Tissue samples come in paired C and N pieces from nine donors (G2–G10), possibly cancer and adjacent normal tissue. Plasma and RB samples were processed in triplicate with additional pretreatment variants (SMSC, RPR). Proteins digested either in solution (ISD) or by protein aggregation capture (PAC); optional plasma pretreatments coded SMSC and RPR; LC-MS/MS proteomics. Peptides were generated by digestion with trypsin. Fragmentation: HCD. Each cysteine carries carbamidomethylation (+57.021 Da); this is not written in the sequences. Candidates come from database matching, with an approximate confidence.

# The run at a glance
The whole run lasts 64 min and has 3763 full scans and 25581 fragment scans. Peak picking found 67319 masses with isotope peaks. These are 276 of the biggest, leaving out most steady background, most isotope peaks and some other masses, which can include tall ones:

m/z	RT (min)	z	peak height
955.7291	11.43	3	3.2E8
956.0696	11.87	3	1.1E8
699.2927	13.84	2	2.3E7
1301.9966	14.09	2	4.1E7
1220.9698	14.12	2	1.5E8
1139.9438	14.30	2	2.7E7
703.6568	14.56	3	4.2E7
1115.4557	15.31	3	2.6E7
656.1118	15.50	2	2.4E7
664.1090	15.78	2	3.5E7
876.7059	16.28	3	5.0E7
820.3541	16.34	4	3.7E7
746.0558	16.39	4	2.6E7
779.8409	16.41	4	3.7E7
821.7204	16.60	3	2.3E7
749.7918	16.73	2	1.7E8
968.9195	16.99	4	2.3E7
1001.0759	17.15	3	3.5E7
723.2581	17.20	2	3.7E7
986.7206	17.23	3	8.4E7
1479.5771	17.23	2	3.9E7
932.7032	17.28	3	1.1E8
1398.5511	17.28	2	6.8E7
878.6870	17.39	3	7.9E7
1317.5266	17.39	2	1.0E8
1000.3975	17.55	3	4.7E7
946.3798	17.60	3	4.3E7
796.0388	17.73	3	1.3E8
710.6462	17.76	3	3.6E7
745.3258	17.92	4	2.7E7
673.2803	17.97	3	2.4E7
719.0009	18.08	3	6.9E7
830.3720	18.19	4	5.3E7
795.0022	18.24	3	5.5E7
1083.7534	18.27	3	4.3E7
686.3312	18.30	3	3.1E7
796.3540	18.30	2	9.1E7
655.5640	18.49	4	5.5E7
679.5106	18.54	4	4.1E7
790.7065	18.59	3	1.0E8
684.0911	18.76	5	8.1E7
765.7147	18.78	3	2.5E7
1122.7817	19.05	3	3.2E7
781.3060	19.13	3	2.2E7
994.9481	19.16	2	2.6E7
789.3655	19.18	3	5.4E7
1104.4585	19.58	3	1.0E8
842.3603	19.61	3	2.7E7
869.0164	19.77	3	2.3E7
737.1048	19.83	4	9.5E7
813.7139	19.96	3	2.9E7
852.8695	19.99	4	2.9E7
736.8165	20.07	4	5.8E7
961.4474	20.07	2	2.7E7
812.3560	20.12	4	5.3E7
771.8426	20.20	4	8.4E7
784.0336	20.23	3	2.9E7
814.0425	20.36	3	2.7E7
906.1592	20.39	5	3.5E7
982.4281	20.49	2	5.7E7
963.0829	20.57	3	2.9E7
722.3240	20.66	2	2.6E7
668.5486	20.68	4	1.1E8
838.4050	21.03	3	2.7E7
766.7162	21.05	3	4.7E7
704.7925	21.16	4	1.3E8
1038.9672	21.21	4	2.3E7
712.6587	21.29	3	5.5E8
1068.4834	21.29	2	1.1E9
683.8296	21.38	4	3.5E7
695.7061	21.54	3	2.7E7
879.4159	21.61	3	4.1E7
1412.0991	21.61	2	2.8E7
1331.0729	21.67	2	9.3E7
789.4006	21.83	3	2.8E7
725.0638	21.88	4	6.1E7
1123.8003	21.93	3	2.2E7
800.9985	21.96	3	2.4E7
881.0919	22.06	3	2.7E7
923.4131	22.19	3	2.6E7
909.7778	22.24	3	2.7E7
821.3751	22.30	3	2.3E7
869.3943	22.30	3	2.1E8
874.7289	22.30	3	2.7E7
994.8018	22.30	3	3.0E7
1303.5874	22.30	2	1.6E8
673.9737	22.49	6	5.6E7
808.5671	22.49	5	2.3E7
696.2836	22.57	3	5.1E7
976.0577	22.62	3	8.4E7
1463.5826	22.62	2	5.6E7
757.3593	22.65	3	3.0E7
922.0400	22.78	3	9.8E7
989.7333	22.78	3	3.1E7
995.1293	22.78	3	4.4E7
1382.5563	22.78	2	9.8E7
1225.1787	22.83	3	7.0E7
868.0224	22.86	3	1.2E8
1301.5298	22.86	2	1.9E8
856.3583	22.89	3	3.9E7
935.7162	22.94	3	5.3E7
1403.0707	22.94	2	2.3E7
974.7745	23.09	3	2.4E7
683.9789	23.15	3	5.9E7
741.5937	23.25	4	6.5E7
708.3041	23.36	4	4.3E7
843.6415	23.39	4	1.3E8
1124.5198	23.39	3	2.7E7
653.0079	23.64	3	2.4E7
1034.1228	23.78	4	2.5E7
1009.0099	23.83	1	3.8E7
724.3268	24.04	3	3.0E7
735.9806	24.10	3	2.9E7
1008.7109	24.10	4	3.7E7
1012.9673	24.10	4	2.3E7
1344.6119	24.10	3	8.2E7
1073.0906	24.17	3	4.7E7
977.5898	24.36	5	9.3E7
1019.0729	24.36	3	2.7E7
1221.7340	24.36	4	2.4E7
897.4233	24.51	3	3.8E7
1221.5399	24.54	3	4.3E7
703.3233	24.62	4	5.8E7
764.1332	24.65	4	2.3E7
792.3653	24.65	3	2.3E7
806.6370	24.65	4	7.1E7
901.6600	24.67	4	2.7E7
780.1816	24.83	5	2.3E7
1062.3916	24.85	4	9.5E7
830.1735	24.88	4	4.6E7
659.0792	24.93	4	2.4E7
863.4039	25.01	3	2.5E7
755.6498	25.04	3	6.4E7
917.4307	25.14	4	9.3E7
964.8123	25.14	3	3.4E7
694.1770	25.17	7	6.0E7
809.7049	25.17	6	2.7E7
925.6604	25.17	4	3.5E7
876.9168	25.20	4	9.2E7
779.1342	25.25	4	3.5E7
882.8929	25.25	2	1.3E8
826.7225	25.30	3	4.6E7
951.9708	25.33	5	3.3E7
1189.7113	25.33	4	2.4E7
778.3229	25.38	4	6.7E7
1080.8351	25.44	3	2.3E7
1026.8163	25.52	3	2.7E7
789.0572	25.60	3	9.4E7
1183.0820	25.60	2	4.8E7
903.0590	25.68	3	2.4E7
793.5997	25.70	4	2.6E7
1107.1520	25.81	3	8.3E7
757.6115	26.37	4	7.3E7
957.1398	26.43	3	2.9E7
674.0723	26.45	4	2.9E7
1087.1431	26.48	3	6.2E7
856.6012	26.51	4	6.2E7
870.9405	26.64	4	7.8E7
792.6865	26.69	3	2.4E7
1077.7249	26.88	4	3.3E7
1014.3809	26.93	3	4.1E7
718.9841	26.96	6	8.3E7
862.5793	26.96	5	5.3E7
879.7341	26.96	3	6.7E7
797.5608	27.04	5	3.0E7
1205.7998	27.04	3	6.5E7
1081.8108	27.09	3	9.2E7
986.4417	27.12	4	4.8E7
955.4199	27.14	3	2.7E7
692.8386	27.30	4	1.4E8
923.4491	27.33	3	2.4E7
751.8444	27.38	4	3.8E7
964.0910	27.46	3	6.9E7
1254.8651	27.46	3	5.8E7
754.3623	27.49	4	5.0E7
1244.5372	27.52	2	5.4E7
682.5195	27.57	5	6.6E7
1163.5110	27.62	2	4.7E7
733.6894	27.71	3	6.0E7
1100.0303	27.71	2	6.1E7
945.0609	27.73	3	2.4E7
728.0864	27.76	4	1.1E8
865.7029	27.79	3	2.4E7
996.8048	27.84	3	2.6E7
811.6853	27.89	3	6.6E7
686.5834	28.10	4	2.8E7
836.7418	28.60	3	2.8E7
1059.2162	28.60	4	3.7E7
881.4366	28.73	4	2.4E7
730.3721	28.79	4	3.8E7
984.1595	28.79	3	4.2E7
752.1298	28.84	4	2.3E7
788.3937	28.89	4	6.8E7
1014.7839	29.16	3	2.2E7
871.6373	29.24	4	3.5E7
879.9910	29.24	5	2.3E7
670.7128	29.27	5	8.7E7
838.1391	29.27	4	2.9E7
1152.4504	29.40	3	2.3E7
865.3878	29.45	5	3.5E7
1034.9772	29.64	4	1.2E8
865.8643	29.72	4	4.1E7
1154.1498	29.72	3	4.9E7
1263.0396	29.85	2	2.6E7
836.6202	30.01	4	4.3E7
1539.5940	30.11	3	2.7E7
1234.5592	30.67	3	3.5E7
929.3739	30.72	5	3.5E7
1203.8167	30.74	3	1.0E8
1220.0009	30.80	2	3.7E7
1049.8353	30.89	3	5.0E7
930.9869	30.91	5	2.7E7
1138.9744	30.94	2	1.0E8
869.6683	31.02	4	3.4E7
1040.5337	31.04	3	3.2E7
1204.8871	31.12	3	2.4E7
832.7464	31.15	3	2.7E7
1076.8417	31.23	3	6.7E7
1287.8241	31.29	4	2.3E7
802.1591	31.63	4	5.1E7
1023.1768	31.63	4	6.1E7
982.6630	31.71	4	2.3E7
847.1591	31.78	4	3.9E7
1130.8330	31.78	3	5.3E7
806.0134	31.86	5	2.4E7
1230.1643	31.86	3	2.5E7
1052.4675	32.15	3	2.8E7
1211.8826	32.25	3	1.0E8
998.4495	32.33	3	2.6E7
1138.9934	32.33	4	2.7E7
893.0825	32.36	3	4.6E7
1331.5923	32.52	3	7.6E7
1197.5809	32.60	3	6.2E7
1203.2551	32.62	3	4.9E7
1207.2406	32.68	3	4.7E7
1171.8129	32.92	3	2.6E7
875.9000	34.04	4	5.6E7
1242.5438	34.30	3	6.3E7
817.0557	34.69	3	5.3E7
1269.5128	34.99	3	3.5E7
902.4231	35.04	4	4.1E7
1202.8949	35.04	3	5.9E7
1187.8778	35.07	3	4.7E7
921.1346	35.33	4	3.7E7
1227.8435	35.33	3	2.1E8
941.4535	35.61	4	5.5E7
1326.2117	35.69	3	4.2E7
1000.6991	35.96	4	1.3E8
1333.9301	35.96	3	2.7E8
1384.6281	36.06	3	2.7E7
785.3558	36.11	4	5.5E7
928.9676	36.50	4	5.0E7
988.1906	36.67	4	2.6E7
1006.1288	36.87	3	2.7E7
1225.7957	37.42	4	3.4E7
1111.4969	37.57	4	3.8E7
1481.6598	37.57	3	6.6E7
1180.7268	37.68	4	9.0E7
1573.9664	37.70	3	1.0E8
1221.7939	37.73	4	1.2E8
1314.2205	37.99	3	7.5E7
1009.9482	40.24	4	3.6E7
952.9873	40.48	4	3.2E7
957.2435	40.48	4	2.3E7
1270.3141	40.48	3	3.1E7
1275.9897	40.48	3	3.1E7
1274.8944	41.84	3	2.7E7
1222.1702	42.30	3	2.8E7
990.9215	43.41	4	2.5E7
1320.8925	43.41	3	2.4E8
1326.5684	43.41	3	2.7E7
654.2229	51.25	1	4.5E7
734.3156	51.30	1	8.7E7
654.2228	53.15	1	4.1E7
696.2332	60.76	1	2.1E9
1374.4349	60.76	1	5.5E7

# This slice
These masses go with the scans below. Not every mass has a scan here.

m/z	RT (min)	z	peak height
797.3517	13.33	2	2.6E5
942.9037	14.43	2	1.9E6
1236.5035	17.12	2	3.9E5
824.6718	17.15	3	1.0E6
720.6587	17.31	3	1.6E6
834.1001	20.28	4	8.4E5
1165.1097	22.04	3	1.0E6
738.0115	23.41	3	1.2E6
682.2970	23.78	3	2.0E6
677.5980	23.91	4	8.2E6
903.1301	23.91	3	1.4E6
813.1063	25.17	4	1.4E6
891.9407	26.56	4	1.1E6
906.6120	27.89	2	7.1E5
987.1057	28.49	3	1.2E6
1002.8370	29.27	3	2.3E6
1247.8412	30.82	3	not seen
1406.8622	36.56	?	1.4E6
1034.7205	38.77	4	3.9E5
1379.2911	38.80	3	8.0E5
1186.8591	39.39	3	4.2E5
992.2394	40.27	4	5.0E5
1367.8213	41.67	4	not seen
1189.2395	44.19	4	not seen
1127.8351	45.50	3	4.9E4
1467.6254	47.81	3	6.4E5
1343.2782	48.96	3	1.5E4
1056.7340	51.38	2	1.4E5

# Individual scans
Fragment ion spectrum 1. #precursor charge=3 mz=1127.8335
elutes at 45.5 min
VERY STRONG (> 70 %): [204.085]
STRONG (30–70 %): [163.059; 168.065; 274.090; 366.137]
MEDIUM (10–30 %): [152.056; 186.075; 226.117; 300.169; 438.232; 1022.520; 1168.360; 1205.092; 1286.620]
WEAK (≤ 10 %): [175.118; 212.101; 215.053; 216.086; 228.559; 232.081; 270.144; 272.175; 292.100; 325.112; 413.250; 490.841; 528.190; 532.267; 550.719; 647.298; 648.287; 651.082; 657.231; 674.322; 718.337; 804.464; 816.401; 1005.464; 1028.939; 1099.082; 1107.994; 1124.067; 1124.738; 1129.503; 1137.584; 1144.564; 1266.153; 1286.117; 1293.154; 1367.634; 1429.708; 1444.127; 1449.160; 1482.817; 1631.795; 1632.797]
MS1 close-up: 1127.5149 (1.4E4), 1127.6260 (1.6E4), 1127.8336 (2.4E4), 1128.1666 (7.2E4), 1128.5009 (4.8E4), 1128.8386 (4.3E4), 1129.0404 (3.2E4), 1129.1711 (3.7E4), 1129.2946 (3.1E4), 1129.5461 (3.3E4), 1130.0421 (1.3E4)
Leading candidate: LWLPVNLTWADLEDR carrying about 1541 Da of N-glycan of unsettled composition [90%]
Assignments: 175.118 y1 +R | 532.267 y4 +LED | 647.298 y5 +D | 718.337 y6 +A | 1005.464 y8 +TW | 300.169 b2 +LW | 413.250 b3 +L | 272.175 a2 | 168.065 ox HexNAc-2H2O | 186.075 ox HexNAc-H2O | 204.085 ox HexNAc | 366.137 ox HexHexNAc | 528.190 ox Hex2HexNAc | 1022.520 Y1^2+ | 1124.067 Y2^2+ | 1205.092 Y3^2+ | 1286.117 Y4^2+ | 1286.620 Y4^2+ isotope

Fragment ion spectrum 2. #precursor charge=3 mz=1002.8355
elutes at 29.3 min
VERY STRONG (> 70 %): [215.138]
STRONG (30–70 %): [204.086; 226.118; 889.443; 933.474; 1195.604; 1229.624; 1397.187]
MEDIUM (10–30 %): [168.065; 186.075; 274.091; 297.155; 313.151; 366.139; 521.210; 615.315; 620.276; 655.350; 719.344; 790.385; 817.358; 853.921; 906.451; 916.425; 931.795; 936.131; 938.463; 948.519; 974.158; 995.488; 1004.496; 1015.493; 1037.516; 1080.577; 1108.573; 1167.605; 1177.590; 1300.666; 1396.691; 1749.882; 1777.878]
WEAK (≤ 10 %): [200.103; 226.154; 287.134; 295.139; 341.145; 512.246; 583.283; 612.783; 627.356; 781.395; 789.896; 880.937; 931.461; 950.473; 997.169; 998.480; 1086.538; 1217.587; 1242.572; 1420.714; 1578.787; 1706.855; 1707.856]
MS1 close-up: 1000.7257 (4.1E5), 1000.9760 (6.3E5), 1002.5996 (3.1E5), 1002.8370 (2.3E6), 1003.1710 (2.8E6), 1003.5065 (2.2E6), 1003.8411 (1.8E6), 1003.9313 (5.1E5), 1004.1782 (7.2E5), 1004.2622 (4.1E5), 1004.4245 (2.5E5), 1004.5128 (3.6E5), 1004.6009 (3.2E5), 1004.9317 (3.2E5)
Leading candidate: RVASGPSPGEGISPQSAQAPQAPGDNHVVPV [90%]
Assignments: 215.138 y2 +PV | 933.474 y9 | 1229.624 y12 +PQA | 615.315 y12^2+ | 1300.666 y13 +A | 906.451 y18^2+ | 655.350 b7 | 938.463 b10 +PGE | 995.488 b11 +G | 1108.573 b12 +I | 1195.604 b13 +S | 1420.714 b15 +PQ | 1578.787 b17 +SA | 789.896 b17^2+ | 1706.855 b18 +Q | 853.921 b18^2+ | 1777.878 b19 +A | 889.443 b19^2+ | 1037.516 b22^2+ +PQA | 1396.691 b29^2+ | 1177.590 b13-H2O | 880.937 b19-NH3^2+ | 627.356 a7 | 1080.577 a12 | 1167.605 a13 | 1749.882 a19 | 997.169 p-NH3^3+ | 200.103 int AQ | 226.118 int PQ | 287.134 int QSA | 295.139 int SPQ-H2O | 297.155 int QAP | 313.151 int SPQ | 341.145 int PGEG | 512.246 int PQSAQ | 521.210 int PGDNH | 583.283 int PQSAQA | 620.276 int PGDNHV | 1397.187 b29^2+ isotope | 1707.856 b18 isotope

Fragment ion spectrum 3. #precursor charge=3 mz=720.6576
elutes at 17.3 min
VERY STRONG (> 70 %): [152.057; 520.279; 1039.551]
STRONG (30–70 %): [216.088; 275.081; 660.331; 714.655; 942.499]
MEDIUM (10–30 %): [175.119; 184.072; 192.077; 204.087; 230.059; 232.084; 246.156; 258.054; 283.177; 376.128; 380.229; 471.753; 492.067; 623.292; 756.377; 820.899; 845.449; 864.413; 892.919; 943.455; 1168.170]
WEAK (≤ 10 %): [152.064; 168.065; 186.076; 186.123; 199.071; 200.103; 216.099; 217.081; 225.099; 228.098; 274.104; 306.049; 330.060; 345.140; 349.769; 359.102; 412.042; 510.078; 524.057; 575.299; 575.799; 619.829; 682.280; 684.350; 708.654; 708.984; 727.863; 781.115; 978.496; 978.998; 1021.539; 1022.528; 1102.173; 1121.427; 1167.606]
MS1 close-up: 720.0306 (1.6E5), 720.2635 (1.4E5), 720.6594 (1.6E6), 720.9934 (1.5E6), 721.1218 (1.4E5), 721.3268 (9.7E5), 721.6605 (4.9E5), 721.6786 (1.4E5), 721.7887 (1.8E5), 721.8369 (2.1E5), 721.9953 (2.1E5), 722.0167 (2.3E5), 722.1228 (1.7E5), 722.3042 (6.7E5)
Leading candidate: CNTGSEGSEAQPPGKPSTEAR [99%]
Assignments: 175.119 y1 +R | 246.156 y2 +A | 660.331 y6 | 845.449 y8 +GK | 942.499 y9 +P | 471.753 y9^2+ | 1039.551 y10 +P | 520.279 y10^2+ | 1167.606 y11 +Q | 619.829 y12^2+ +A | 684.350 y13^2+ +E | 727.863 y14^2+ +S | 756.377 y15^2+ +G | 820.899 y16^2+ +E | 864.413 y17^2+ +S | 892.919 y18^2+ +G | 943.455 y19^2+ +T | 275.081 b2 +CN | 376.128 b3 +T | 1121.427 b11 | 1021.539 y10-H2O | 1022.528 y10-NH3 | 575.299 y11-H2O^2+ | 575.799 y11-NH3^2+ | 258.054 b2-NH3 | 359.102 b3-NH3 | 714.655 p-H2O^3+ | 186.123 int GK | 199.071 int SE-H2O | 200.103 int AQ | 216.099 int NT | 217.081 int SE | 274.104 int GSE | 283.177 int PGK | 345.140 int GSEA | 380.229 int PPGK

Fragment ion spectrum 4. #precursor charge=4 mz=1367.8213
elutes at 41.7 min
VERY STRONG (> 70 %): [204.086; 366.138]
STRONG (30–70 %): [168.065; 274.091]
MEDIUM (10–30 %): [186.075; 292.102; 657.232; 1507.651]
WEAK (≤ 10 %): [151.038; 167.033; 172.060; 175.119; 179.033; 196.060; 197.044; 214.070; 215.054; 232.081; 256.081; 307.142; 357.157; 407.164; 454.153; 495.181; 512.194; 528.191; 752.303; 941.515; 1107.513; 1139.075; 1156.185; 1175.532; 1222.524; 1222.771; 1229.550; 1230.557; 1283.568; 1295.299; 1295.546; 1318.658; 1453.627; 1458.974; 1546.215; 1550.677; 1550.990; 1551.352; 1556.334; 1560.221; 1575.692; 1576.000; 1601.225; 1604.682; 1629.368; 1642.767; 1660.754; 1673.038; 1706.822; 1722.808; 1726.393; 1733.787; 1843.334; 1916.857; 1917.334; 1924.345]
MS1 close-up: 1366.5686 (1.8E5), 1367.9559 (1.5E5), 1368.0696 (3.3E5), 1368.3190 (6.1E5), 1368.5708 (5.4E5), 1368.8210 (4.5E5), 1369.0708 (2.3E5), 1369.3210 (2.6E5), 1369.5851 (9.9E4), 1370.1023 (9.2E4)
Leading candidate: unidentified

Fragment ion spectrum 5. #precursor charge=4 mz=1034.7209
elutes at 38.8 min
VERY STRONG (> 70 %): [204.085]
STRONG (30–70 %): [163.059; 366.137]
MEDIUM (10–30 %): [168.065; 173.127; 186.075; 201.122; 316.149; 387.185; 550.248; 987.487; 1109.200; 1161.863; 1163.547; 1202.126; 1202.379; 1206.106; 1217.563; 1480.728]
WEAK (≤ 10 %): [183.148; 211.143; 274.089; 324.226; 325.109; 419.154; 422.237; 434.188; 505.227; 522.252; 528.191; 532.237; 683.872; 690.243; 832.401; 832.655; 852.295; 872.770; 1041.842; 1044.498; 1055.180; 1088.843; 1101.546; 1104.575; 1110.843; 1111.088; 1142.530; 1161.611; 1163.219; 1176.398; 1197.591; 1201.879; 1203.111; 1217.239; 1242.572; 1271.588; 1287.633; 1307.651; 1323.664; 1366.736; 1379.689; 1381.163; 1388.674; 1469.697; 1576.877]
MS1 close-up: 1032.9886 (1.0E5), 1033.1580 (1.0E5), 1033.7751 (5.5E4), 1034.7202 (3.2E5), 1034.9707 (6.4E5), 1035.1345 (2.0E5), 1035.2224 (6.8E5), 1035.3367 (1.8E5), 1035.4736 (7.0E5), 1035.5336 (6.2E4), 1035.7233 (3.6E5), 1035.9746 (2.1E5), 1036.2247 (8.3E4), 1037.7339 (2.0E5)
Leading candidate: SLDAYPILNQAQALENHTEVQFQK, glycosylated (about 1378 Da of glycan, composition uncertain) [90%]
Assignments: 422.237 y3 +FQK | 1104.575 y19^2+ | 201.122 b2 +SL | 316.149 b3 +D | 387.185 b4 +A | 550.248 b5 +Y | 1242.572 y10-NH3 | 532.237 b5-H2O | 173.127 a2 | 522.252 a5 | 168.065 ox HexNAc-2H2O | 186.075 ox HexNAc-H2O | 204.085 ox HexNAc | 366.137 ox HexHexNAc | 528.191 ox Hex2HexNAc | 987.487 Y1^3+ | 1055.180 Y2^3+ | 1109.200 Y3^3+ | 1163.219 Y4^3+ | 1217.239 Y5^3+ | 1480.728 Y1^2+ | 183.148 int PI-CO | 211.143 int PI | 324.226 int PIL | 1163.547 Y4^3+ isotope | 1217.563 Y5^3+ isotope

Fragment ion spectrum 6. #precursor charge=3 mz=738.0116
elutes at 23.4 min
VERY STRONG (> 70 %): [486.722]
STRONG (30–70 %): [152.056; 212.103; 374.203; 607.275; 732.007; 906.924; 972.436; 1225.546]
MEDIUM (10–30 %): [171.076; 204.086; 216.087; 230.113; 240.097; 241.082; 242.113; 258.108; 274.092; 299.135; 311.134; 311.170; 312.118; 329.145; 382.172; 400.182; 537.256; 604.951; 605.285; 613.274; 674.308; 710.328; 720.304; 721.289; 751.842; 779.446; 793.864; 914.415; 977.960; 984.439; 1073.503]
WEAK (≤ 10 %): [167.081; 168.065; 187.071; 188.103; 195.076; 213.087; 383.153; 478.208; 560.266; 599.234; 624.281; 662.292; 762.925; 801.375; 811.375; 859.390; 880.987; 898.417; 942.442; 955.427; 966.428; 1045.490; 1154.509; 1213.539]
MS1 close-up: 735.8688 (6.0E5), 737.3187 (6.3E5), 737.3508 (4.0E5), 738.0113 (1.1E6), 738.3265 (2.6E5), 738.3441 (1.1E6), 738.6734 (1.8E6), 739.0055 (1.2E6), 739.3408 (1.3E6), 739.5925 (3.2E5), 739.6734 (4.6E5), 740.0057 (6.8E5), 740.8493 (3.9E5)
Leading candidate: QEAAPNVANNTGPHAASCFGAK [90%]
Assignments: 811.375 y8 | 1045.490 y10 +PH | 751.842 y15^2+ | 801.375 y16^2+ +V | 906.924 y18^2+ +PN | 942.442 y19^2+ +A | 977.960 y20^2+ +A | 258.108 b2 +QE | 329.145 b3 +A | 400.182 b4 +A | 898.417 y18-NH3^2+ | 240.097 b2-H2O | 241.082 b2-NH3 | 311.134 b3-H2O | 312.118 b3-NH3 | 382.172 b4-H2O | 383.153 b4-NH3 | 230.113 a2 | 732.007 p-H2O^3+ | 311.170 int PNV

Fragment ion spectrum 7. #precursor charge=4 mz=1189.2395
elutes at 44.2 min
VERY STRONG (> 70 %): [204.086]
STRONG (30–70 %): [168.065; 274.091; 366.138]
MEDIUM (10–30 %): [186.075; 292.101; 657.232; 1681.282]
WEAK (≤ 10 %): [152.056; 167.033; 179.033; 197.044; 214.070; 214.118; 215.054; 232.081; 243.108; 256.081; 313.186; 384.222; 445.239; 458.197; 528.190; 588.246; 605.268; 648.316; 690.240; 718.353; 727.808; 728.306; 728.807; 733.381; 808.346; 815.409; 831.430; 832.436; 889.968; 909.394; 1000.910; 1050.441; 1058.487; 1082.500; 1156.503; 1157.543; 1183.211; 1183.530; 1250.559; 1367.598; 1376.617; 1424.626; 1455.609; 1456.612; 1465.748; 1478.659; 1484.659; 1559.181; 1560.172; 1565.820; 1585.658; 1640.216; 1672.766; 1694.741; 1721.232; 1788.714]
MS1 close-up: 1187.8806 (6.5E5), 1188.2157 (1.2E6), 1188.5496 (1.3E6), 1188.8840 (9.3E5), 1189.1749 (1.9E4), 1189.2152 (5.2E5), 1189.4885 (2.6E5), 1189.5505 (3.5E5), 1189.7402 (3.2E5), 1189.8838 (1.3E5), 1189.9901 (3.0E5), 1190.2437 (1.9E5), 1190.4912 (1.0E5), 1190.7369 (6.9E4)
Leading candidate: ALQAVYSMMSWPDDVPPEGWN[+2204.7724]R [90%]
Assignments: 313.186 b3 +ALQ | 384.222 b4 +A | 733.381 b7 +VYS | 1082.500 b10 +MMS | 1694.741 b15 | 1250.559 b11-H2O | 168.065 ox HexNAc-2H2O | 186.075 ox HexNAc-H2O | 204.086 ox HexNAc | 274.091 ox NeuAc-H2O | 292.101 ox NeuAc | 366.138 ox HexHexNAc | 528.190 ox Hex2HexNAc | 657.232 ox HexHexNAcNeuAc | 1376.617 Y1^2+ | 1559.181 Y3^2+ | 1640.216 Y4^2+ | 1721.232 Y5^2+

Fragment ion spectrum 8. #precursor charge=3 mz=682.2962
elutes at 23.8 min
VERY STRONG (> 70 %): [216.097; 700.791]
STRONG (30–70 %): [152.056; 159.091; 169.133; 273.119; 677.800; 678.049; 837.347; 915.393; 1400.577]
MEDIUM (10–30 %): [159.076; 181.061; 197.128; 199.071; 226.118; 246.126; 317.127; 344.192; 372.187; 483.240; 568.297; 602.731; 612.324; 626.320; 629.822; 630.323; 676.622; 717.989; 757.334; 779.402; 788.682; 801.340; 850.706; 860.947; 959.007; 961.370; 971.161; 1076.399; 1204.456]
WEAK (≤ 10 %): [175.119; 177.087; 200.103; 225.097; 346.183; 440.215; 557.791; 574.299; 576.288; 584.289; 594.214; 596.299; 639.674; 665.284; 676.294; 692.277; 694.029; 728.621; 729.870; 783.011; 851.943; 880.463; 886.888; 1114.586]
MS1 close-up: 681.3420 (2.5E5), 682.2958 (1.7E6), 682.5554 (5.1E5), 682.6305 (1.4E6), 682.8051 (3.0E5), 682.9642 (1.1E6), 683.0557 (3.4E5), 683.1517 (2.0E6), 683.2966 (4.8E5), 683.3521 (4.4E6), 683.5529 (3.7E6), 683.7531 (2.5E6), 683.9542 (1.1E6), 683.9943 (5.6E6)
Leading candidate: SQGVCIPVQDCGCTHNGR [99%]
Assignments: 175.119 y1 +R | 346.183 y3 +NG | 483.240 y4 +H | 584.289 y5 +T | 801.340 y7 +GC | 961.370 y8 +C | 1076.399 y9 +D | 1204.456 y10 +Q | 602.731 y10^2+ | 1400.577 y12 +PV | 700.791 y12^2+ | 757.334 y13^2+ +I | 837.347 y14^2+ +C | 886.888 y15^2+ +V | 915.393 y16^2+ +G | 216.097 b2 +SQ | 273.119 b3 +G | 372.187 b4 +V | 594.214 y10-NH3^2+ | 692.277 y12-NH3^2+ | 199.071 b2-NH3 | 344.192 a4 | 676.294 p-H2O^3+ | 676.622 p-NH3^3+ | 169.133 int PV-CO | 197.128 int PV | 317.127 int GVC | 440.215 int PVQD

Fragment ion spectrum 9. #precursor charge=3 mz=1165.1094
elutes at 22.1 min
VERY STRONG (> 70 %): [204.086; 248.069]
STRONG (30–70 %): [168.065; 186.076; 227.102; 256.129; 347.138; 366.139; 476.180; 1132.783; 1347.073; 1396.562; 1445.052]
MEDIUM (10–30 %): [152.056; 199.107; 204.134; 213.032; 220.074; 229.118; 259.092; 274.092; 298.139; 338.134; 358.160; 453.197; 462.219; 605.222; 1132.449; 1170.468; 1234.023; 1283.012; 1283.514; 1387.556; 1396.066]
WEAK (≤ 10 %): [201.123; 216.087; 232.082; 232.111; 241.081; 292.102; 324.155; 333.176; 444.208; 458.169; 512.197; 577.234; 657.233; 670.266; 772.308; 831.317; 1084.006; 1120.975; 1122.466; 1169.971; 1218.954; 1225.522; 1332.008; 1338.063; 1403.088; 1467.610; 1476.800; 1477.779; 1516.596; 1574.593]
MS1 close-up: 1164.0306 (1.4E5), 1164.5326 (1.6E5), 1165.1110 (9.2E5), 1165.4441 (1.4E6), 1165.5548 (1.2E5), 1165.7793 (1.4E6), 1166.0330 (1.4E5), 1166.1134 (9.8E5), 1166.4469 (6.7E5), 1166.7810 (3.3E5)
Leading candidate: SCVEEPEPEPEAAEGDGDKKGNAEGS[+79.9663]S[+79.9663]DEEGK [75%]
Assignments: 204.134 y2 +GK | 333.176 y3 +E | 462.219 y4 +E | 1218.954 y23^2+ | 1332.008 y25^2+ +PE | 1445.052 y27^2+ +PE | 248.069 b2 +SC | 347.138 b3 +V | 476.180 b4 +E | 605.222 b5 +E | 831.317 b7 +PE | 1283.514 b11 | 444.208 y4-H2O | 1169.971 y23-H3PO4^2+ | 1396.066 y27-H3PO4^2+ | 458.169 b4-H2O | 220.074 a2 | 1132.449 p-H3PO4^3+ | 298.139 int PEA | 324.155 int PEP | 358.160 int VEE | 453.197 int EPEP | 1132.783 p-H3PO4^3+ isotope | 1170.468 y23-H3PO4^2+ isotope | 1396.562 y27-H3PO4^2+ isotope

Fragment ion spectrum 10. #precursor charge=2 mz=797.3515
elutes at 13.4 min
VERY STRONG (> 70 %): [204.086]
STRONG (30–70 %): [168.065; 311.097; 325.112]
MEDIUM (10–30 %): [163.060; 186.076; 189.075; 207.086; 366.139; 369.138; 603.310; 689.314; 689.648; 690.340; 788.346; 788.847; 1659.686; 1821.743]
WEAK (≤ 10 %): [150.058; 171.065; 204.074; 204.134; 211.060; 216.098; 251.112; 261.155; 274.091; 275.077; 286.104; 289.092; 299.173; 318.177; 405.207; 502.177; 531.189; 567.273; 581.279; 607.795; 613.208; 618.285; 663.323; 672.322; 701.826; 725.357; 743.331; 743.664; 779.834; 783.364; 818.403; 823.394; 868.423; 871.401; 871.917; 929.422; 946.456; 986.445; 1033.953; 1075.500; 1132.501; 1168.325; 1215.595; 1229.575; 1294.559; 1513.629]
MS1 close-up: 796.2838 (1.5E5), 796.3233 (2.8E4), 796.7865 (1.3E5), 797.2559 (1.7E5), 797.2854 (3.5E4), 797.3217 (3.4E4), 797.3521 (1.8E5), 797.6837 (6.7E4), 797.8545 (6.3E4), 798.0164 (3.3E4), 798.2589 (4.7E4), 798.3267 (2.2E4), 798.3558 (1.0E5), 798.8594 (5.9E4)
Leading candidate: QSSDTEQQSPTSGGGK [99%]
Assignments: 204.134 y2 +GK | 261.155 y3 +G | 318.177 y4 +G | 405.207 y5 +S | 603.310 y7 +PT | 690.340 y8 +S | 818.403 y9 +Q | 946.456 y10 +Q | 1075.500 y11 +E | 216.098 b2 +QS | 929.422 y10-NH3 | 286.104 b3-NH3 | 502.177 b5-NH3 | 788.346 p-H2O^2+ | 788.847 p-NH3^2+

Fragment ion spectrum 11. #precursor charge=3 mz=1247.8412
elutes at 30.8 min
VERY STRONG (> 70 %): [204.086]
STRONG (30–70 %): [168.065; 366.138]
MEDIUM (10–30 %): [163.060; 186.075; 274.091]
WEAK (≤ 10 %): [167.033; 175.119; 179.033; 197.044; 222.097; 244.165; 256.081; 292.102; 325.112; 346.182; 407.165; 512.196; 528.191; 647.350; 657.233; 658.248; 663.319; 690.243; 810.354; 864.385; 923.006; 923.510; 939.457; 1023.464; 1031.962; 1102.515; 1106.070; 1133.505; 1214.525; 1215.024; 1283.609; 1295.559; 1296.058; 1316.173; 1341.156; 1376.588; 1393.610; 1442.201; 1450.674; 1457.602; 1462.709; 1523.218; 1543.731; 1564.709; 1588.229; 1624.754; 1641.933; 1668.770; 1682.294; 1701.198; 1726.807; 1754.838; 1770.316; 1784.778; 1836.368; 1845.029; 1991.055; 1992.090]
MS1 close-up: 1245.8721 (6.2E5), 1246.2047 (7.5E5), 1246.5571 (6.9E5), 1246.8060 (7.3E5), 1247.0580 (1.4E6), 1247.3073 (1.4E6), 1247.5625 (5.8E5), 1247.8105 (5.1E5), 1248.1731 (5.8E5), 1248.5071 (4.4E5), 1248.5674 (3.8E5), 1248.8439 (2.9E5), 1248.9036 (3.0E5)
Leading candidate: QDNETGIYYETWNVK carrying about 1882 Da of N-glycan of unsettled composition [90%]
Assignments: 647.350 y5 | 939.457 y7 +YE | 1102.515 y8 +Y | 168.065 ox HexNAc-2H2O | 186.075 ox HexNAc-H2O | 204.086 ox HexNAc | 274.091 ox NeuAc-H2O | 292.102 ox NeuAc | 366.138 ox HexHexNAc | 512.196 ox HexHexNAcFuc | 528.191 ox Hex2HexNAc | 657.233 ox HexHexNAcNeuAc | 1031.962 Y1^2+ | 1133.505 Y2^2+ | 1214.525 Y3^2+ | 1295.559 Y4^2+ | 1376.588 Y5^2+ | 1215.024 Y3^2+ isotope | 1296.058 Y4^2+ isotope

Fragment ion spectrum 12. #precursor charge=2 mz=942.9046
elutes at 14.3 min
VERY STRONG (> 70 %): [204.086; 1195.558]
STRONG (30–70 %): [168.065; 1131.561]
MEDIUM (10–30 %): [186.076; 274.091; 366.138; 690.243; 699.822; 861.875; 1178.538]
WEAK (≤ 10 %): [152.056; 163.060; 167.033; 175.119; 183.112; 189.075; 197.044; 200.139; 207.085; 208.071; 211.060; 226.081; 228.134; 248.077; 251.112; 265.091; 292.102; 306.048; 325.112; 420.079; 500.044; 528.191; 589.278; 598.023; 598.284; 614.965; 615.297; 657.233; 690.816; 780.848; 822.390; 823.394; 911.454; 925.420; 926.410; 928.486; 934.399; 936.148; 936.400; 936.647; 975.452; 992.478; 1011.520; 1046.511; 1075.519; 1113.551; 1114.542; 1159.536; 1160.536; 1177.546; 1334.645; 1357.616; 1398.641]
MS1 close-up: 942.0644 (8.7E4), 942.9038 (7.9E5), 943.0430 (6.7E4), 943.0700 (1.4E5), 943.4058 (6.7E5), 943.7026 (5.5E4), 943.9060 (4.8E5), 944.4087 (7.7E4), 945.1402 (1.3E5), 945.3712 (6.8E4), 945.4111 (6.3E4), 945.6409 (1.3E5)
Leading candidate: QVVENM[+15.9949]TR carrying about 892 Da of N-glycan of unsettled composition [90%]
Assignments: 175.119 y1 +R | 228.134 b2 +QV | 200.139 a2 | 168.065 ox HexNAc-2H2O | 186.076 ox HexNAc-H2O | 204.086 ox HexNAc | 366.138 ox HexHexNAc | 528.191 ox Hex2HexNAc | 598.284 Y1^2+ | 699.822 Y2^2+ | 780.848 Y3^2+ | 861.875 Y4^2+ | 992.478 Y0 | 1195.558 Y1 | 1398.641 Y2

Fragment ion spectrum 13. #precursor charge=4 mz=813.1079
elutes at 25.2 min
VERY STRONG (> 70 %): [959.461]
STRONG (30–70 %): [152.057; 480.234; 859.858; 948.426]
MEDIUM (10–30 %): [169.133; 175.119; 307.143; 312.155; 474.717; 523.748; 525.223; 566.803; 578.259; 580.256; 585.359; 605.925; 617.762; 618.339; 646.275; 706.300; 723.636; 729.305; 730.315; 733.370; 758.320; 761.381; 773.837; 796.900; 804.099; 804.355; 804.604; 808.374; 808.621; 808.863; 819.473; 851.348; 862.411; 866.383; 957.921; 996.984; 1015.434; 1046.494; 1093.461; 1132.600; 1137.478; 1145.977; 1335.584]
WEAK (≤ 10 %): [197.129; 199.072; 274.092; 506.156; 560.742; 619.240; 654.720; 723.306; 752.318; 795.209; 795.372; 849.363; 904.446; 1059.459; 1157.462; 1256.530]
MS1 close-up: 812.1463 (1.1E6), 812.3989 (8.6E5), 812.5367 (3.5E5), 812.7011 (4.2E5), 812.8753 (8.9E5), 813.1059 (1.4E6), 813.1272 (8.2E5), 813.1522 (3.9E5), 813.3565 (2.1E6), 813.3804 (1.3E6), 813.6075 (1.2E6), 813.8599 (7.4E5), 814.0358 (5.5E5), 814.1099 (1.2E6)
Leading candidate: GDGGRHPGDEAANGPASGDPVDSSSPEDACIVR [99%]
Assignments: 175.119 y1 +R | 618.339 y5 | 733.370 y6 +D | 862.411 y7 +E | 959.461 y8 +P | 480.234 y8^2+ | 1046.494 y9 +S | 523.748 y9^2+ | 1335.584 y12 +DSS | 580.256 b6 | 849.363 b9 +PGD | 525.223 b11^2+ +EA | 560.742 b12^2+ +A | 617.762 b13^2+ +N | 646.275 b14^2+ +G | 730.315 b16^2+ +PA | 773.837 b17^2+ +S | 859.858 b19^2+ +GD | 605.925 b20^3+ +P | 957.921 b21^2+ +V | 1015.434 b22^2+ +D | 706.300 b23^3+ +S | 1145.977 b25^2+ +SS | 851.348 b19-NH3^2+ | 1093.461 b24-H2O^2+ | 1137.478 b25-NH3^2+ | 169.133 int PV-CO | 197.129 int PV | 312.155 int DPV

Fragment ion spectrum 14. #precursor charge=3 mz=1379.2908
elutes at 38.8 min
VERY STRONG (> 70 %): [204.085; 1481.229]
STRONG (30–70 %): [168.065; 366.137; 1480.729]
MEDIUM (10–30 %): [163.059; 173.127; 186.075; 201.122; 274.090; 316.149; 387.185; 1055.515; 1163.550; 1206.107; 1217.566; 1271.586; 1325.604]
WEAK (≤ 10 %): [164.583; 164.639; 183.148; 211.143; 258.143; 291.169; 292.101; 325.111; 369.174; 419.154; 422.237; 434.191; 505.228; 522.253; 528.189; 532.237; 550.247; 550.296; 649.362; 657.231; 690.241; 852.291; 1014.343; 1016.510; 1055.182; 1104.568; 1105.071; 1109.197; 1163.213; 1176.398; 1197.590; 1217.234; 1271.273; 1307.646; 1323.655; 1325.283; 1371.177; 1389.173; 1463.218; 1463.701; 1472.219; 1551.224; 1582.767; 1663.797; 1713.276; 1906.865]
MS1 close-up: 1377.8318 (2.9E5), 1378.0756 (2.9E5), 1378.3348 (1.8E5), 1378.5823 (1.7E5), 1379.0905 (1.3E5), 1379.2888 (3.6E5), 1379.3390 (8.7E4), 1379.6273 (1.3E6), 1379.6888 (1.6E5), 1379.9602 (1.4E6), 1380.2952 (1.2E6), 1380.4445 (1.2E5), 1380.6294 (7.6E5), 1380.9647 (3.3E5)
Leading candidate: SLDAYPILNQAQALENHTEVQFQK, glycosylated (about 1378 Da of glycan, composition uncertain) [90%]
Assignments: 422.237 y3 +FQK | 550.296 y4 +Q | 649.362 y5 +V | 1016.510 y8 +HTE | 201.122 b2 +SL | 316.149 b3 +D | 387.185 b4 +A | 550.247 b5 +Y | 258.143 y2-NH3 | 369.174 b4-H2O | 532.237 b5-H2O | 173.127 a2 | 522.253 a5 | 168.065 ox HexNAc-2H2O | 186.075 ox HexNAc-H2O | 204.085 ox HexNAc | 366.137 ox HexHexNAc | 528.189 ox Hex2HexNAc | 1055.182 Y2^3+ | 1109.197 Y3^3+ | 1163.213 Y4^3+ | 1217.234 Y5^3+ | 1480.729 Y1^2+ | 183.148 int PI-CO | 211.143 int PI | 1055.515 Y2^3+ isotope | 1163.550 Y4^3+ isotope | 1217.566 Y5^3+ isotope | 1481.229 Y1^2+ isotope

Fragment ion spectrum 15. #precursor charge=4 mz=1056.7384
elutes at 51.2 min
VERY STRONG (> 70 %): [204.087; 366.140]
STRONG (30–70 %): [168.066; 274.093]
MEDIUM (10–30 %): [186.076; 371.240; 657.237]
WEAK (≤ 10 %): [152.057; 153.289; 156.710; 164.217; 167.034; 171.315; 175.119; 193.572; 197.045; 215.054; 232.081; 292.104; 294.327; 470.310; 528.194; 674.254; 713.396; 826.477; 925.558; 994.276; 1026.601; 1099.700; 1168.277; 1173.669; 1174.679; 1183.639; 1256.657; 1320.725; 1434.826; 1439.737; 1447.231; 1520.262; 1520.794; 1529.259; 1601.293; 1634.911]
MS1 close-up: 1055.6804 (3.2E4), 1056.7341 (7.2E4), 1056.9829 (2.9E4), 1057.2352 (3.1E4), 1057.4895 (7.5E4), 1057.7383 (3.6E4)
Leading candidate: VSN[+2059.7349]QTLSLFFTVLQDVPVR selected as M+1 [90%]
Assignments: 175.119 y1 +R | 371.240 y3 +PV | 470.310 y4 +V | 713.396 y6 +QD | 826.477 y7 +L | 925.558 y8 +V | 1026.601 y9 +T | 1173.669 y10 +F | 1320.725 y11 +F | 168.066 ox HexNAc-2H2O | 186.076 ox HexNAc-H2O | 204.087 ox HexNAc | 274.093 ox NeuAc-H2O | 292.104 ox NeuAc | 366.140 ox HexHexNAc | 528.194 ox Hex2HexNAc | 657.237 ox HexHexNAcNeuAc | 1183.639 Y1^2+ | 1256.657 Y1+Fuc^2+ | 1447.231 Y4^2+ | 1174.679 y10 isotope

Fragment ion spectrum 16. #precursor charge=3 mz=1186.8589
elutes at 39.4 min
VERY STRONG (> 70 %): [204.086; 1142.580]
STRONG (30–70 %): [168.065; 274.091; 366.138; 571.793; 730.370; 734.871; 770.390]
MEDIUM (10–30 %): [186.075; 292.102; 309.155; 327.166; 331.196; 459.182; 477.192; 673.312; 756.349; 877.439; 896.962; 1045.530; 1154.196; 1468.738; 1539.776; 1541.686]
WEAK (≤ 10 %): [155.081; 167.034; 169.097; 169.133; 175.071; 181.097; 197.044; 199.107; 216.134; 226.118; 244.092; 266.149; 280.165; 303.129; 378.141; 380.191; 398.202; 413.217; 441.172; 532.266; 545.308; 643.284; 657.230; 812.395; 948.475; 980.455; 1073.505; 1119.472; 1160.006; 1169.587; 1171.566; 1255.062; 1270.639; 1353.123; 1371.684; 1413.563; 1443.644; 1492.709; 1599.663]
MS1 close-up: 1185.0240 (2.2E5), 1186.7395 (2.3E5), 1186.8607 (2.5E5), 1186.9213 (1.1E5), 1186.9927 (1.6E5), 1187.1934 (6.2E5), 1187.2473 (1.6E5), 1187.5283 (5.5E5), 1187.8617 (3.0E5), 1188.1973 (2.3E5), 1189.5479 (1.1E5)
Leading candidate: SSSSQPVT[+79.9663]PVS[+79.9663]PVWS[+79.9663]PGVAPTQPPAFPTSNPSK [95%]
Assignments: 331.196 y3 +PSK | 532.266 y5 +SN | 730.370 y7 +PT | 877.439 y8 +F | 948.475 y9 +A | 1045.530 y10 +P | 1142.580 y11 +P | 571.793 y11^2+ | 1270.639 y12 +Q | 1371.684 y13 +T | 1468.738 y14 +P | 734.871 y14^2+ | 1539.776 y15 +A | 770.390 y15^2+ | 896.962 y18^2+ +PGV | 980.455 y19^2+ +S[+79.9663] | 1073.505 y20^2+ +W | 1171.566 y22^2+ +PV | 1255.062 y23^2+ +S[+79.9663] | 1353.123 y25^2+ +PV | 1541.686 y28^2+ +PVT[+79.9663] | 175.071 b2 +SS | 477.192 b5 +SSQ | 673.312 b7 +PV | 1413.563 b13 | 216.134 y2-H2O | 1492.709 y28-H3PO4^2+ | 244.092 b3-H2O | 459.182 b5-H2O | 756.349 b8-H3PO4 | 1119.472 b11-H3PO4 | 1154.196 p-H3PO4^3+ | 155.081 int PG | 169.097 int AP | 181.097 int PT-H2O | 199.107 int PT | 226.118 int QP | 266.149 int PPA | 303.129 int SSQ | 309.155 int PTQ-H2O | 327.166 int PTQ | 378.141 int PVT[+79.9663] | 398.202 int APTQ | 413.217 int PPAF

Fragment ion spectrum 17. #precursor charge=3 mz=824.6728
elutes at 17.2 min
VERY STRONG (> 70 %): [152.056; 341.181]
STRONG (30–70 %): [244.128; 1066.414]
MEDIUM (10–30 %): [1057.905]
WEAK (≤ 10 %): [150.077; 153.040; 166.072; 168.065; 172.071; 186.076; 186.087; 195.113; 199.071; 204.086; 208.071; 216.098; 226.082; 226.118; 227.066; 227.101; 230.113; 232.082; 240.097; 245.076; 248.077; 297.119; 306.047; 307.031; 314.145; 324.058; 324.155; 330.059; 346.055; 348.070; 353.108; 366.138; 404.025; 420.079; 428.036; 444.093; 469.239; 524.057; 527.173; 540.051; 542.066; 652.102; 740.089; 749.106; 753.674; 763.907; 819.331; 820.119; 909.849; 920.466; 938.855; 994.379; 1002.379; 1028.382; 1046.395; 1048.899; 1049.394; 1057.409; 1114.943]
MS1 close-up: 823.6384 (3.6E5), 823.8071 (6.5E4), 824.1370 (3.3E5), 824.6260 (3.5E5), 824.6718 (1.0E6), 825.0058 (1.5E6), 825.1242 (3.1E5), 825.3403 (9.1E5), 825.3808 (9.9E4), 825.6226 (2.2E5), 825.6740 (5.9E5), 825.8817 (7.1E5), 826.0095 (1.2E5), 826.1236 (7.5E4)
Leading candidate: EDGNEEDKENQGDETQGQQPPQ [90%]
Assignments: 244.128 y2 +PQ | 341.181 y3 +P | 469.239 y4 +Q | 245.076 b2 +ED | 1046.395 b9 | 909.849 b16^2+ | 1002.379 b18^2+ +GQ | 1066.414 b19^2+ +Q | 1114.943 b20^2+ +P | 226.118 y2-H2O | 227.101 y2-NH3 | 324.155 y3-NH3 | 227.066 b2-H2O | 527.173 b5-H2O | 1028.382 b9-H2O | 1057.409 b19-H2O^2+ | 1057.905 b19-NH3^2+ | 172.071 int GN | 186.087 int QG | 195.113 int PP | 230.113 int TQ | 314.145 int QGQ

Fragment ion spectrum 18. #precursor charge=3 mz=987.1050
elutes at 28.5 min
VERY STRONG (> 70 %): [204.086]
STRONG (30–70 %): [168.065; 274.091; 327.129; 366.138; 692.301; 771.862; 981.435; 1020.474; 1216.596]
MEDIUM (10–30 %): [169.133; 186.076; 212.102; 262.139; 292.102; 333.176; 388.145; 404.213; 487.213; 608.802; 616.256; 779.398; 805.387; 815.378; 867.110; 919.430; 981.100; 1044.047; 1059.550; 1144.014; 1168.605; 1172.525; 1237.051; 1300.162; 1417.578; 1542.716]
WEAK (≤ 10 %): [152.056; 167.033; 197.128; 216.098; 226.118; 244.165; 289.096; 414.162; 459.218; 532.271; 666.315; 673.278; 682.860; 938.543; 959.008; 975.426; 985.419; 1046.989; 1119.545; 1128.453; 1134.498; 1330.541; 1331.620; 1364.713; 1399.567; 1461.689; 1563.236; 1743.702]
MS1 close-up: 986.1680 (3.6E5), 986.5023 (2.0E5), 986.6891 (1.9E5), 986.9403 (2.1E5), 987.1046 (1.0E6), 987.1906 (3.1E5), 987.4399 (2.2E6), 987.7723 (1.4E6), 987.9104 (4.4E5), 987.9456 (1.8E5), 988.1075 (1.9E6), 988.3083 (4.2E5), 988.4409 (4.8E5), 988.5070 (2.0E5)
Leading candidate: SDQGVEGPGGTGGSGSSPNDPVTNICQAADK [99%]
Assignments: 262.139 y2 +DK | 333.176 y3 +A | 404.213 y4 +A | 532.271 y5 +Q | 692.301 y6 +C | 805.387 y7 +I | 919.430 y8 +N | 1020.474 y9 +T | 1119.545 y10 +V | 1216.596 y11 +P | 608.802 y11^2+ | 1331.620 y12 +D | 666.315 y12^2+ | 1542.716 y14 +PN | 771.862 y14^2+ | 815.378 y15^2+ +S | 1144.014 y24^2+ | 1172.525 y25^2+ +G | 1237.051 y26^2+ +E | 388.145 b4 | 487.213 b5 +V | 616.256 b6 +E | 673.278 b7 +G | 985.419 b11 | 1330.541 b16 | 1417.578 b17 +S | 1743.702 b20 +PND | 1399.567 b17-H2O | 459.218 a5 | 981.100 p-H2O^3+ | 169.133 int PV-CO | 197.128 int PV | 212.102 int PN | 216.098 int TN | 289.096 int CQ | 327.129 int PND | 414.162 int SPND | 981.435 p-H2O^3+ isotope

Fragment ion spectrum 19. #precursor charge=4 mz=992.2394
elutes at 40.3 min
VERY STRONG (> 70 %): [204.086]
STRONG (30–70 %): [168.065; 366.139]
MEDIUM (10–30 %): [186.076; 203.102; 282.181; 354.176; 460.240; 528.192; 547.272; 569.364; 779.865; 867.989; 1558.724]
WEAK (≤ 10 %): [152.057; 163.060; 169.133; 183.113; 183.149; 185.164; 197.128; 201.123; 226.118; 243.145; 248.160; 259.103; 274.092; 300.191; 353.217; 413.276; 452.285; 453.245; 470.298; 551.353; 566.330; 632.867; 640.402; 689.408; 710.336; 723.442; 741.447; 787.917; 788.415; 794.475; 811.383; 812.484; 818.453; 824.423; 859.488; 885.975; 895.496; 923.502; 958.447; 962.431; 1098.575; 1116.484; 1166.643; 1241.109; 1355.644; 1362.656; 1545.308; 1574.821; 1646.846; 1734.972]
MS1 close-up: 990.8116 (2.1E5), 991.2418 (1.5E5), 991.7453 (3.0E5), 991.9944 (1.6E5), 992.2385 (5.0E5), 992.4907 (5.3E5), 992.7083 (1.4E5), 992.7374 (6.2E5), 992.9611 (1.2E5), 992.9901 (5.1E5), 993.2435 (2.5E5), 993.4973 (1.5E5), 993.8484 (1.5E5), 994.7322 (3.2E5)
Leading candidate: VTVLGVATAPQQVLSNGVPVSNFTYSPDTK carrying about 876 Da of N-glycan of unsettled composition [90%]
Assignments: 248.160 y2 +TK | 460.240 y4 +PD | 547.272 y5 +S | 710.336 y6 +Y | 811.383 y7 +T | 958.447 y8 +F | 1355.644 y12 | 201.123 b2 +VT | 300.191 b3 +V | 413.276 b4 +L | 470.298 b5 +G | 569.364 b6 +V | 640.402 b7 +A | 741.447 b8 +T | 812.484 b9 +A | 1734.972 b18 | 183.113 b2-H2O | 282.181 b3-H2O | 452.285 b5-H2O | 551.353 b6-H2O | 723.442 b8-H2O | 794.475 b9-H2O | 168.065 ox HexNAc-2H2O | 186.076 ox HexNAc-H2O | 204.086 ox HexNAc | 366.139 ox HexHexNAc | 528.192 ox Hex2HexNAc | 1545.308 Y0^2+ | 1646.846 Y1^2+ | 169.133 int VP-CO | 197.128 int VP | 226.118 int PQ | 259.103 int SNG | 353.217 int GVPV | 354.176 int PQQ | 453.245 int PQQV | 566.330 int PQQVL

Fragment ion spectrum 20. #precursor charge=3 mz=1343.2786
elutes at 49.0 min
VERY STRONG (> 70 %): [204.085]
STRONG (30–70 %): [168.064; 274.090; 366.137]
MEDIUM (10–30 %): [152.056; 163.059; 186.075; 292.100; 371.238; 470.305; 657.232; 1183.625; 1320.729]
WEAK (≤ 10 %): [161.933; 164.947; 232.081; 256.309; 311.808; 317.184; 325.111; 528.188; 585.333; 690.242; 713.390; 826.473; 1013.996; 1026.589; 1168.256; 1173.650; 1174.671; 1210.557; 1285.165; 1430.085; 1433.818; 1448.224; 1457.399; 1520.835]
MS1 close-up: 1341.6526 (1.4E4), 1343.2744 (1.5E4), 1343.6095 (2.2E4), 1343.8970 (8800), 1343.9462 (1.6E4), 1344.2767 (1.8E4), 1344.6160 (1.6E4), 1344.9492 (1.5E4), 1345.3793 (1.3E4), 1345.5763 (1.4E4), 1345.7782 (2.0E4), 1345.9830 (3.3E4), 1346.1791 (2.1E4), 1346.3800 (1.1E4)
Leading candidate: VSNQTLSLFFTVLQDVPVR with an N-glycan of about 1865 Da, composition not settled [90%]
Assignments: 371.238 y3 +PVR | 470.305 y4 +V | 585.333 y5 +D | 713.390 y6 +Q | 826.473 y7 +L | 1026.589 y9 +TV | 1173.650 y10 +F | 1320.729 y11 +F | 1433.818 y12 +L | 1520.835 y13 +S | 168.064 ox HexNAc-2H2O | 186.075 ox HexNAc-H2O | 204.085 ox HexNAc | 366.137 ox HexHexNAc | 528.188 ox Hex2HexNAc | 1183.625 Y1^2+ | 1285.165 Y2^2+

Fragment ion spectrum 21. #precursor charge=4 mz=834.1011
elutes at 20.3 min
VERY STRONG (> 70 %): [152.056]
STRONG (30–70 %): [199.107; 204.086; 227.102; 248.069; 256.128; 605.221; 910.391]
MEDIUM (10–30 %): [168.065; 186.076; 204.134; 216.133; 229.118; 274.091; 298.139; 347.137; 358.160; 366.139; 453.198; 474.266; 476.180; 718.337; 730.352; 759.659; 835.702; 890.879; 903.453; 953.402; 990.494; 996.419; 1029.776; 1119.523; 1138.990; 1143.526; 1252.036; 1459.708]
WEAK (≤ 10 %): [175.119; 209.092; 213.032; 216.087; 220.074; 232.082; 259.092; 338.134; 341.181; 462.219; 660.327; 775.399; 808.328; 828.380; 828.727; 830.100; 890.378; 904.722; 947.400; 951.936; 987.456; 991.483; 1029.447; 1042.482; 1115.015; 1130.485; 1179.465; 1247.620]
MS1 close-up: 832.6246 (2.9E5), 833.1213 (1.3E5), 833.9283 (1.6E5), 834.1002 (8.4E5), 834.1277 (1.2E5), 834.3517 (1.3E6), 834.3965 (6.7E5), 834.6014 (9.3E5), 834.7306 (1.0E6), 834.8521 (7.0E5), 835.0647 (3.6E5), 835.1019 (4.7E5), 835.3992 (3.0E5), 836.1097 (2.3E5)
Leading candidate: SCVEEPEPEPEAAEGDGDKKGNAEGSSDEEGK [90%]
Assignments: 204.134 y2 +GK | 462.219 y4 +EE | 808.328 y8 | 1179.465 y12 | 718.337 y14^2+ +KK | 890.378 y18^2+ | 1138.990 y23^2+ | 759.659 y23^3+ | 1252.036 y25^2+ +PE | 910.391 y27^3+ +PE | 953.402 y28^3+ +E | 996.419 y29^3+ +E | 1029.447 y30^3+ +V | 248.069 b2 +SC | 347.137 b3 +V | 476.180 b4 +E | 605.221 b5 +E | 220.074 a2 | 298.139 int PEA | 358.160 int VEE | 453.198 int EPEP | 890.879 y18^2+ isotope | 1029.776 y30^3+ isotope
Likely interfering peptide: SKGPSAAGEQEPDKESGASVDEVAR (3+, m/z 834.40): 175.119 y1 | 216.133 b2 | 474.266 y4 | 903.453 y9 | 1042.482 b11 | 1119.523 y11 | 1247.620 y12

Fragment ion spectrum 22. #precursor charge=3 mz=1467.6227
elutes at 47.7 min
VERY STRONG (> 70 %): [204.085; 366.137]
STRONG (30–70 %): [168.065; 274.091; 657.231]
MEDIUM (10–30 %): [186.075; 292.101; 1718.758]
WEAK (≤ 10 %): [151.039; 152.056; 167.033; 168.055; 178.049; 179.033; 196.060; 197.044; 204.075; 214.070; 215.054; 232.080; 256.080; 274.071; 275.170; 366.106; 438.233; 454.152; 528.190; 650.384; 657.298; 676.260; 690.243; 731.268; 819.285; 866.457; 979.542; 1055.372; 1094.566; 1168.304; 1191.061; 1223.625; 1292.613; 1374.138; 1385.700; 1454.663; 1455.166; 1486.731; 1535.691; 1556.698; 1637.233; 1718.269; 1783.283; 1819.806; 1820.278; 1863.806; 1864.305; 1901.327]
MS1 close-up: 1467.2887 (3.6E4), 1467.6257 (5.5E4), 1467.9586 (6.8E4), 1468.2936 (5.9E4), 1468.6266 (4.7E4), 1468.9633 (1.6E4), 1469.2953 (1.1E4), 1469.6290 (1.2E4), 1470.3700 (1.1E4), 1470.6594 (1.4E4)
Leading candidate: SLTFNETYQDISELVYGAK, glycosylated (about 2223 Da of glycan, composition uncertain) [90%]
Assignments: 275.170 y3 +GAK | 438.233 y4 +Y | 650.384 y6 +LV | 866.457 y8 +SE | 979.542 y9 +I | 1094.566 y10 +D | 1385.700 y12 +YQ | 1486.731 y13 +T | 168.065 ox HexNAc-2H2O | 186.075 ox HexNAc-H2O | 204.085 ox HexNAc | 366.137 ox HexHexNAc | 528.190 ox Hex2HexNAc | 1191.061 Y1^2+ | 1292.613 Y2^2+ | 1454.663 Y4^2+ | 1535.691 Y5^2+ | 1455.166 Y4^2+ isotope

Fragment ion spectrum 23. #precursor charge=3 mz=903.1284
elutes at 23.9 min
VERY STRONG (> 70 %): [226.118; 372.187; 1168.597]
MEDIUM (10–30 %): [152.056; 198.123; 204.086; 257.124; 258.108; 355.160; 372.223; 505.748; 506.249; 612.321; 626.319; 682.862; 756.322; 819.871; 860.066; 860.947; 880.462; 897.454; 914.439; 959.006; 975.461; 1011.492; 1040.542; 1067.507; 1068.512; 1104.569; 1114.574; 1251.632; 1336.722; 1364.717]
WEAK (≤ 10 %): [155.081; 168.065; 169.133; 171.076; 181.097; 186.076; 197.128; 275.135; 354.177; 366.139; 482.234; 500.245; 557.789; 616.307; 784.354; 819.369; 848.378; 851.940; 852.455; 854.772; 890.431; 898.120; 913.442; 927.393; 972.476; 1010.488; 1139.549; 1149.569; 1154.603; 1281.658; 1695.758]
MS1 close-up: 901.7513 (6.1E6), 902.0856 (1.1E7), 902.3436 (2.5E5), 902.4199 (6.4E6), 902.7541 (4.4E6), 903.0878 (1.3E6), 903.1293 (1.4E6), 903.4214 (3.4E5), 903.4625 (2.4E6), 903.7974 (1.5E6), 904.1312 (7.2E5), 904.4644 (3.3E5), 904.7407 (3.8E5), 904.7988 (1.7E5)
Leading candidate: RPLEQQQPHHIPTSAPVYQQPQQ [99%]
Assignments: 275.135 y2 +QQ | 372.187 y3 +P | 500.245 y4 +Q | 890.431 y7 +VYQ | 880.462 b7 | 1114.574 b9 +PH | 557.789 b9^2+ | 1251.632 b10 +H | 626.319 b10^2+ | 1364.717 b11 +I | 682.862 b11^2+ | 860.947 b15^2+ | 959.006 b17^2+ +PV | 1040.542 b18^2+ +Y | 1104.569 b19^2+ +Q | 1168.597 b20^2+ +Q | 257.124 y2-H2O | 258.108 y2-NH3 | 354.177 y3-H2O | 355.160 y3-NH3 | 482.234 y4-H2O | 851.940 b15-H2O^2+ | 1336.722 a11 | 897.454 p-NH3^3+ | 169.133 int PV-CO | 197.128 int PV | 198.123 int QP-CO | 226.118 int QP | 616.307 int PVYQQ

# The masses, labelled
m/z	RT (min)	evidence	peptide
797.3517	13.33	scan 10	QSSDTEQQSPTSGGGK
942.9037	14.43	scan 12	QVVENM[+15.9949]TR with an N-glycan of about 892 Da, composition not settled
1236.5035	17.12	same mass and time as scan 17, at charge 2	EDGNEEDKENQGDETQGQQPPQ
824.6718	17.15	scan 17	EDGNEEDKENQGDETQGQQPPQ
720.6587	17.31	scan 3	CNTGSEGSEAQPPGKPSTEAR
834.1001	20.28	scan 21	SCVEEPEPEPEAAEGDGDKKGNAEGSSDEEGK
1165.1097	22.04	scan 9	SCVEEPEPEPEAAEGDGDKKGNAEGS[+79.9663]S[+79.9663]DEEGK (uncertain)
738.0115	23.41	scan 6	QEAAPNVANNTGPHAASCFGAK
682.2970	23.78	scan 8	SQGVCIPVQDCGCTHNGR
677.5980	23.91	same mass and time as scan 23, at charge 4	RPLEQQQPHHIPTSAPVYQQPQQ
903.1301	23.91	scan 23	RPLEQQQPHHIPTSAPVYQQPQQ
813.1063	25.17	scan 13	GDGGRHPGDEAANGPASGDPVDSSSPEDACIVR
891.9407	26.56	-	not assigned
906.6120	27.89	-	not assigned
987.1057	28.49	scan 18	SDQGVEGPGGTGGSGSSPNDPVTNICQAADK
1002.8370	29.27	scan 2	RVASGPSPGEGISPQSAQAPQAPGDNHVVPV
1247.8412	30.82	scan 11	QDNETGIYYETWNVK carrying about 1882 Da of N-glycan of unsettled composition
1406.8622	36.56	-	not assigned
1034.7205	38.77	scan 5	SLDAYPILNQAQALENHTEVQFQK plus an N-glycan near 1378 Da; its composition is open
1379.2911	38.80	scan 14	SLDAYPILNQAQALENHTEVQFQK, glycosylated (about 1378 Da of glycan, composition uncertain)
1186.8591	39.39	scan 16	SSSSQPVT[+79.9663]PVS[+79.9663]PVWS[+79.9663]PGVAPTQPPAFPTSNPSK
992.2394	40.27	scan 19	VTVLGVATAPQQVLSNGVPVSNFTYSPDTK plus an N-glycan near 876 Da; its composition is open
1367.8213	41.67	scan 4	not assigned
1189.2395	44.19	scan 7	ALQAVYSMMSWPDDVPPEGWN[+2204.7724]R
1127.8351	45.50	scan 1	LWLPVNLTWADLEDR, glycosylated (about 1541 Da of glycan, composition uncertain)
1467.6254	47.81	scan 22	SLTFNETYQDISELVYGAK plus an N-glycan near 2223 Da; its composition is open
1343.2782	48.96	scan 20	VSNQTLSLFFTVLQDVPVR with an N-glycan of about 1865 Da, composition not settled
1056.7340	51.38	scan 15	VSN[+2059.7349]QTLSLFFTVLQDVPVR selected as M+1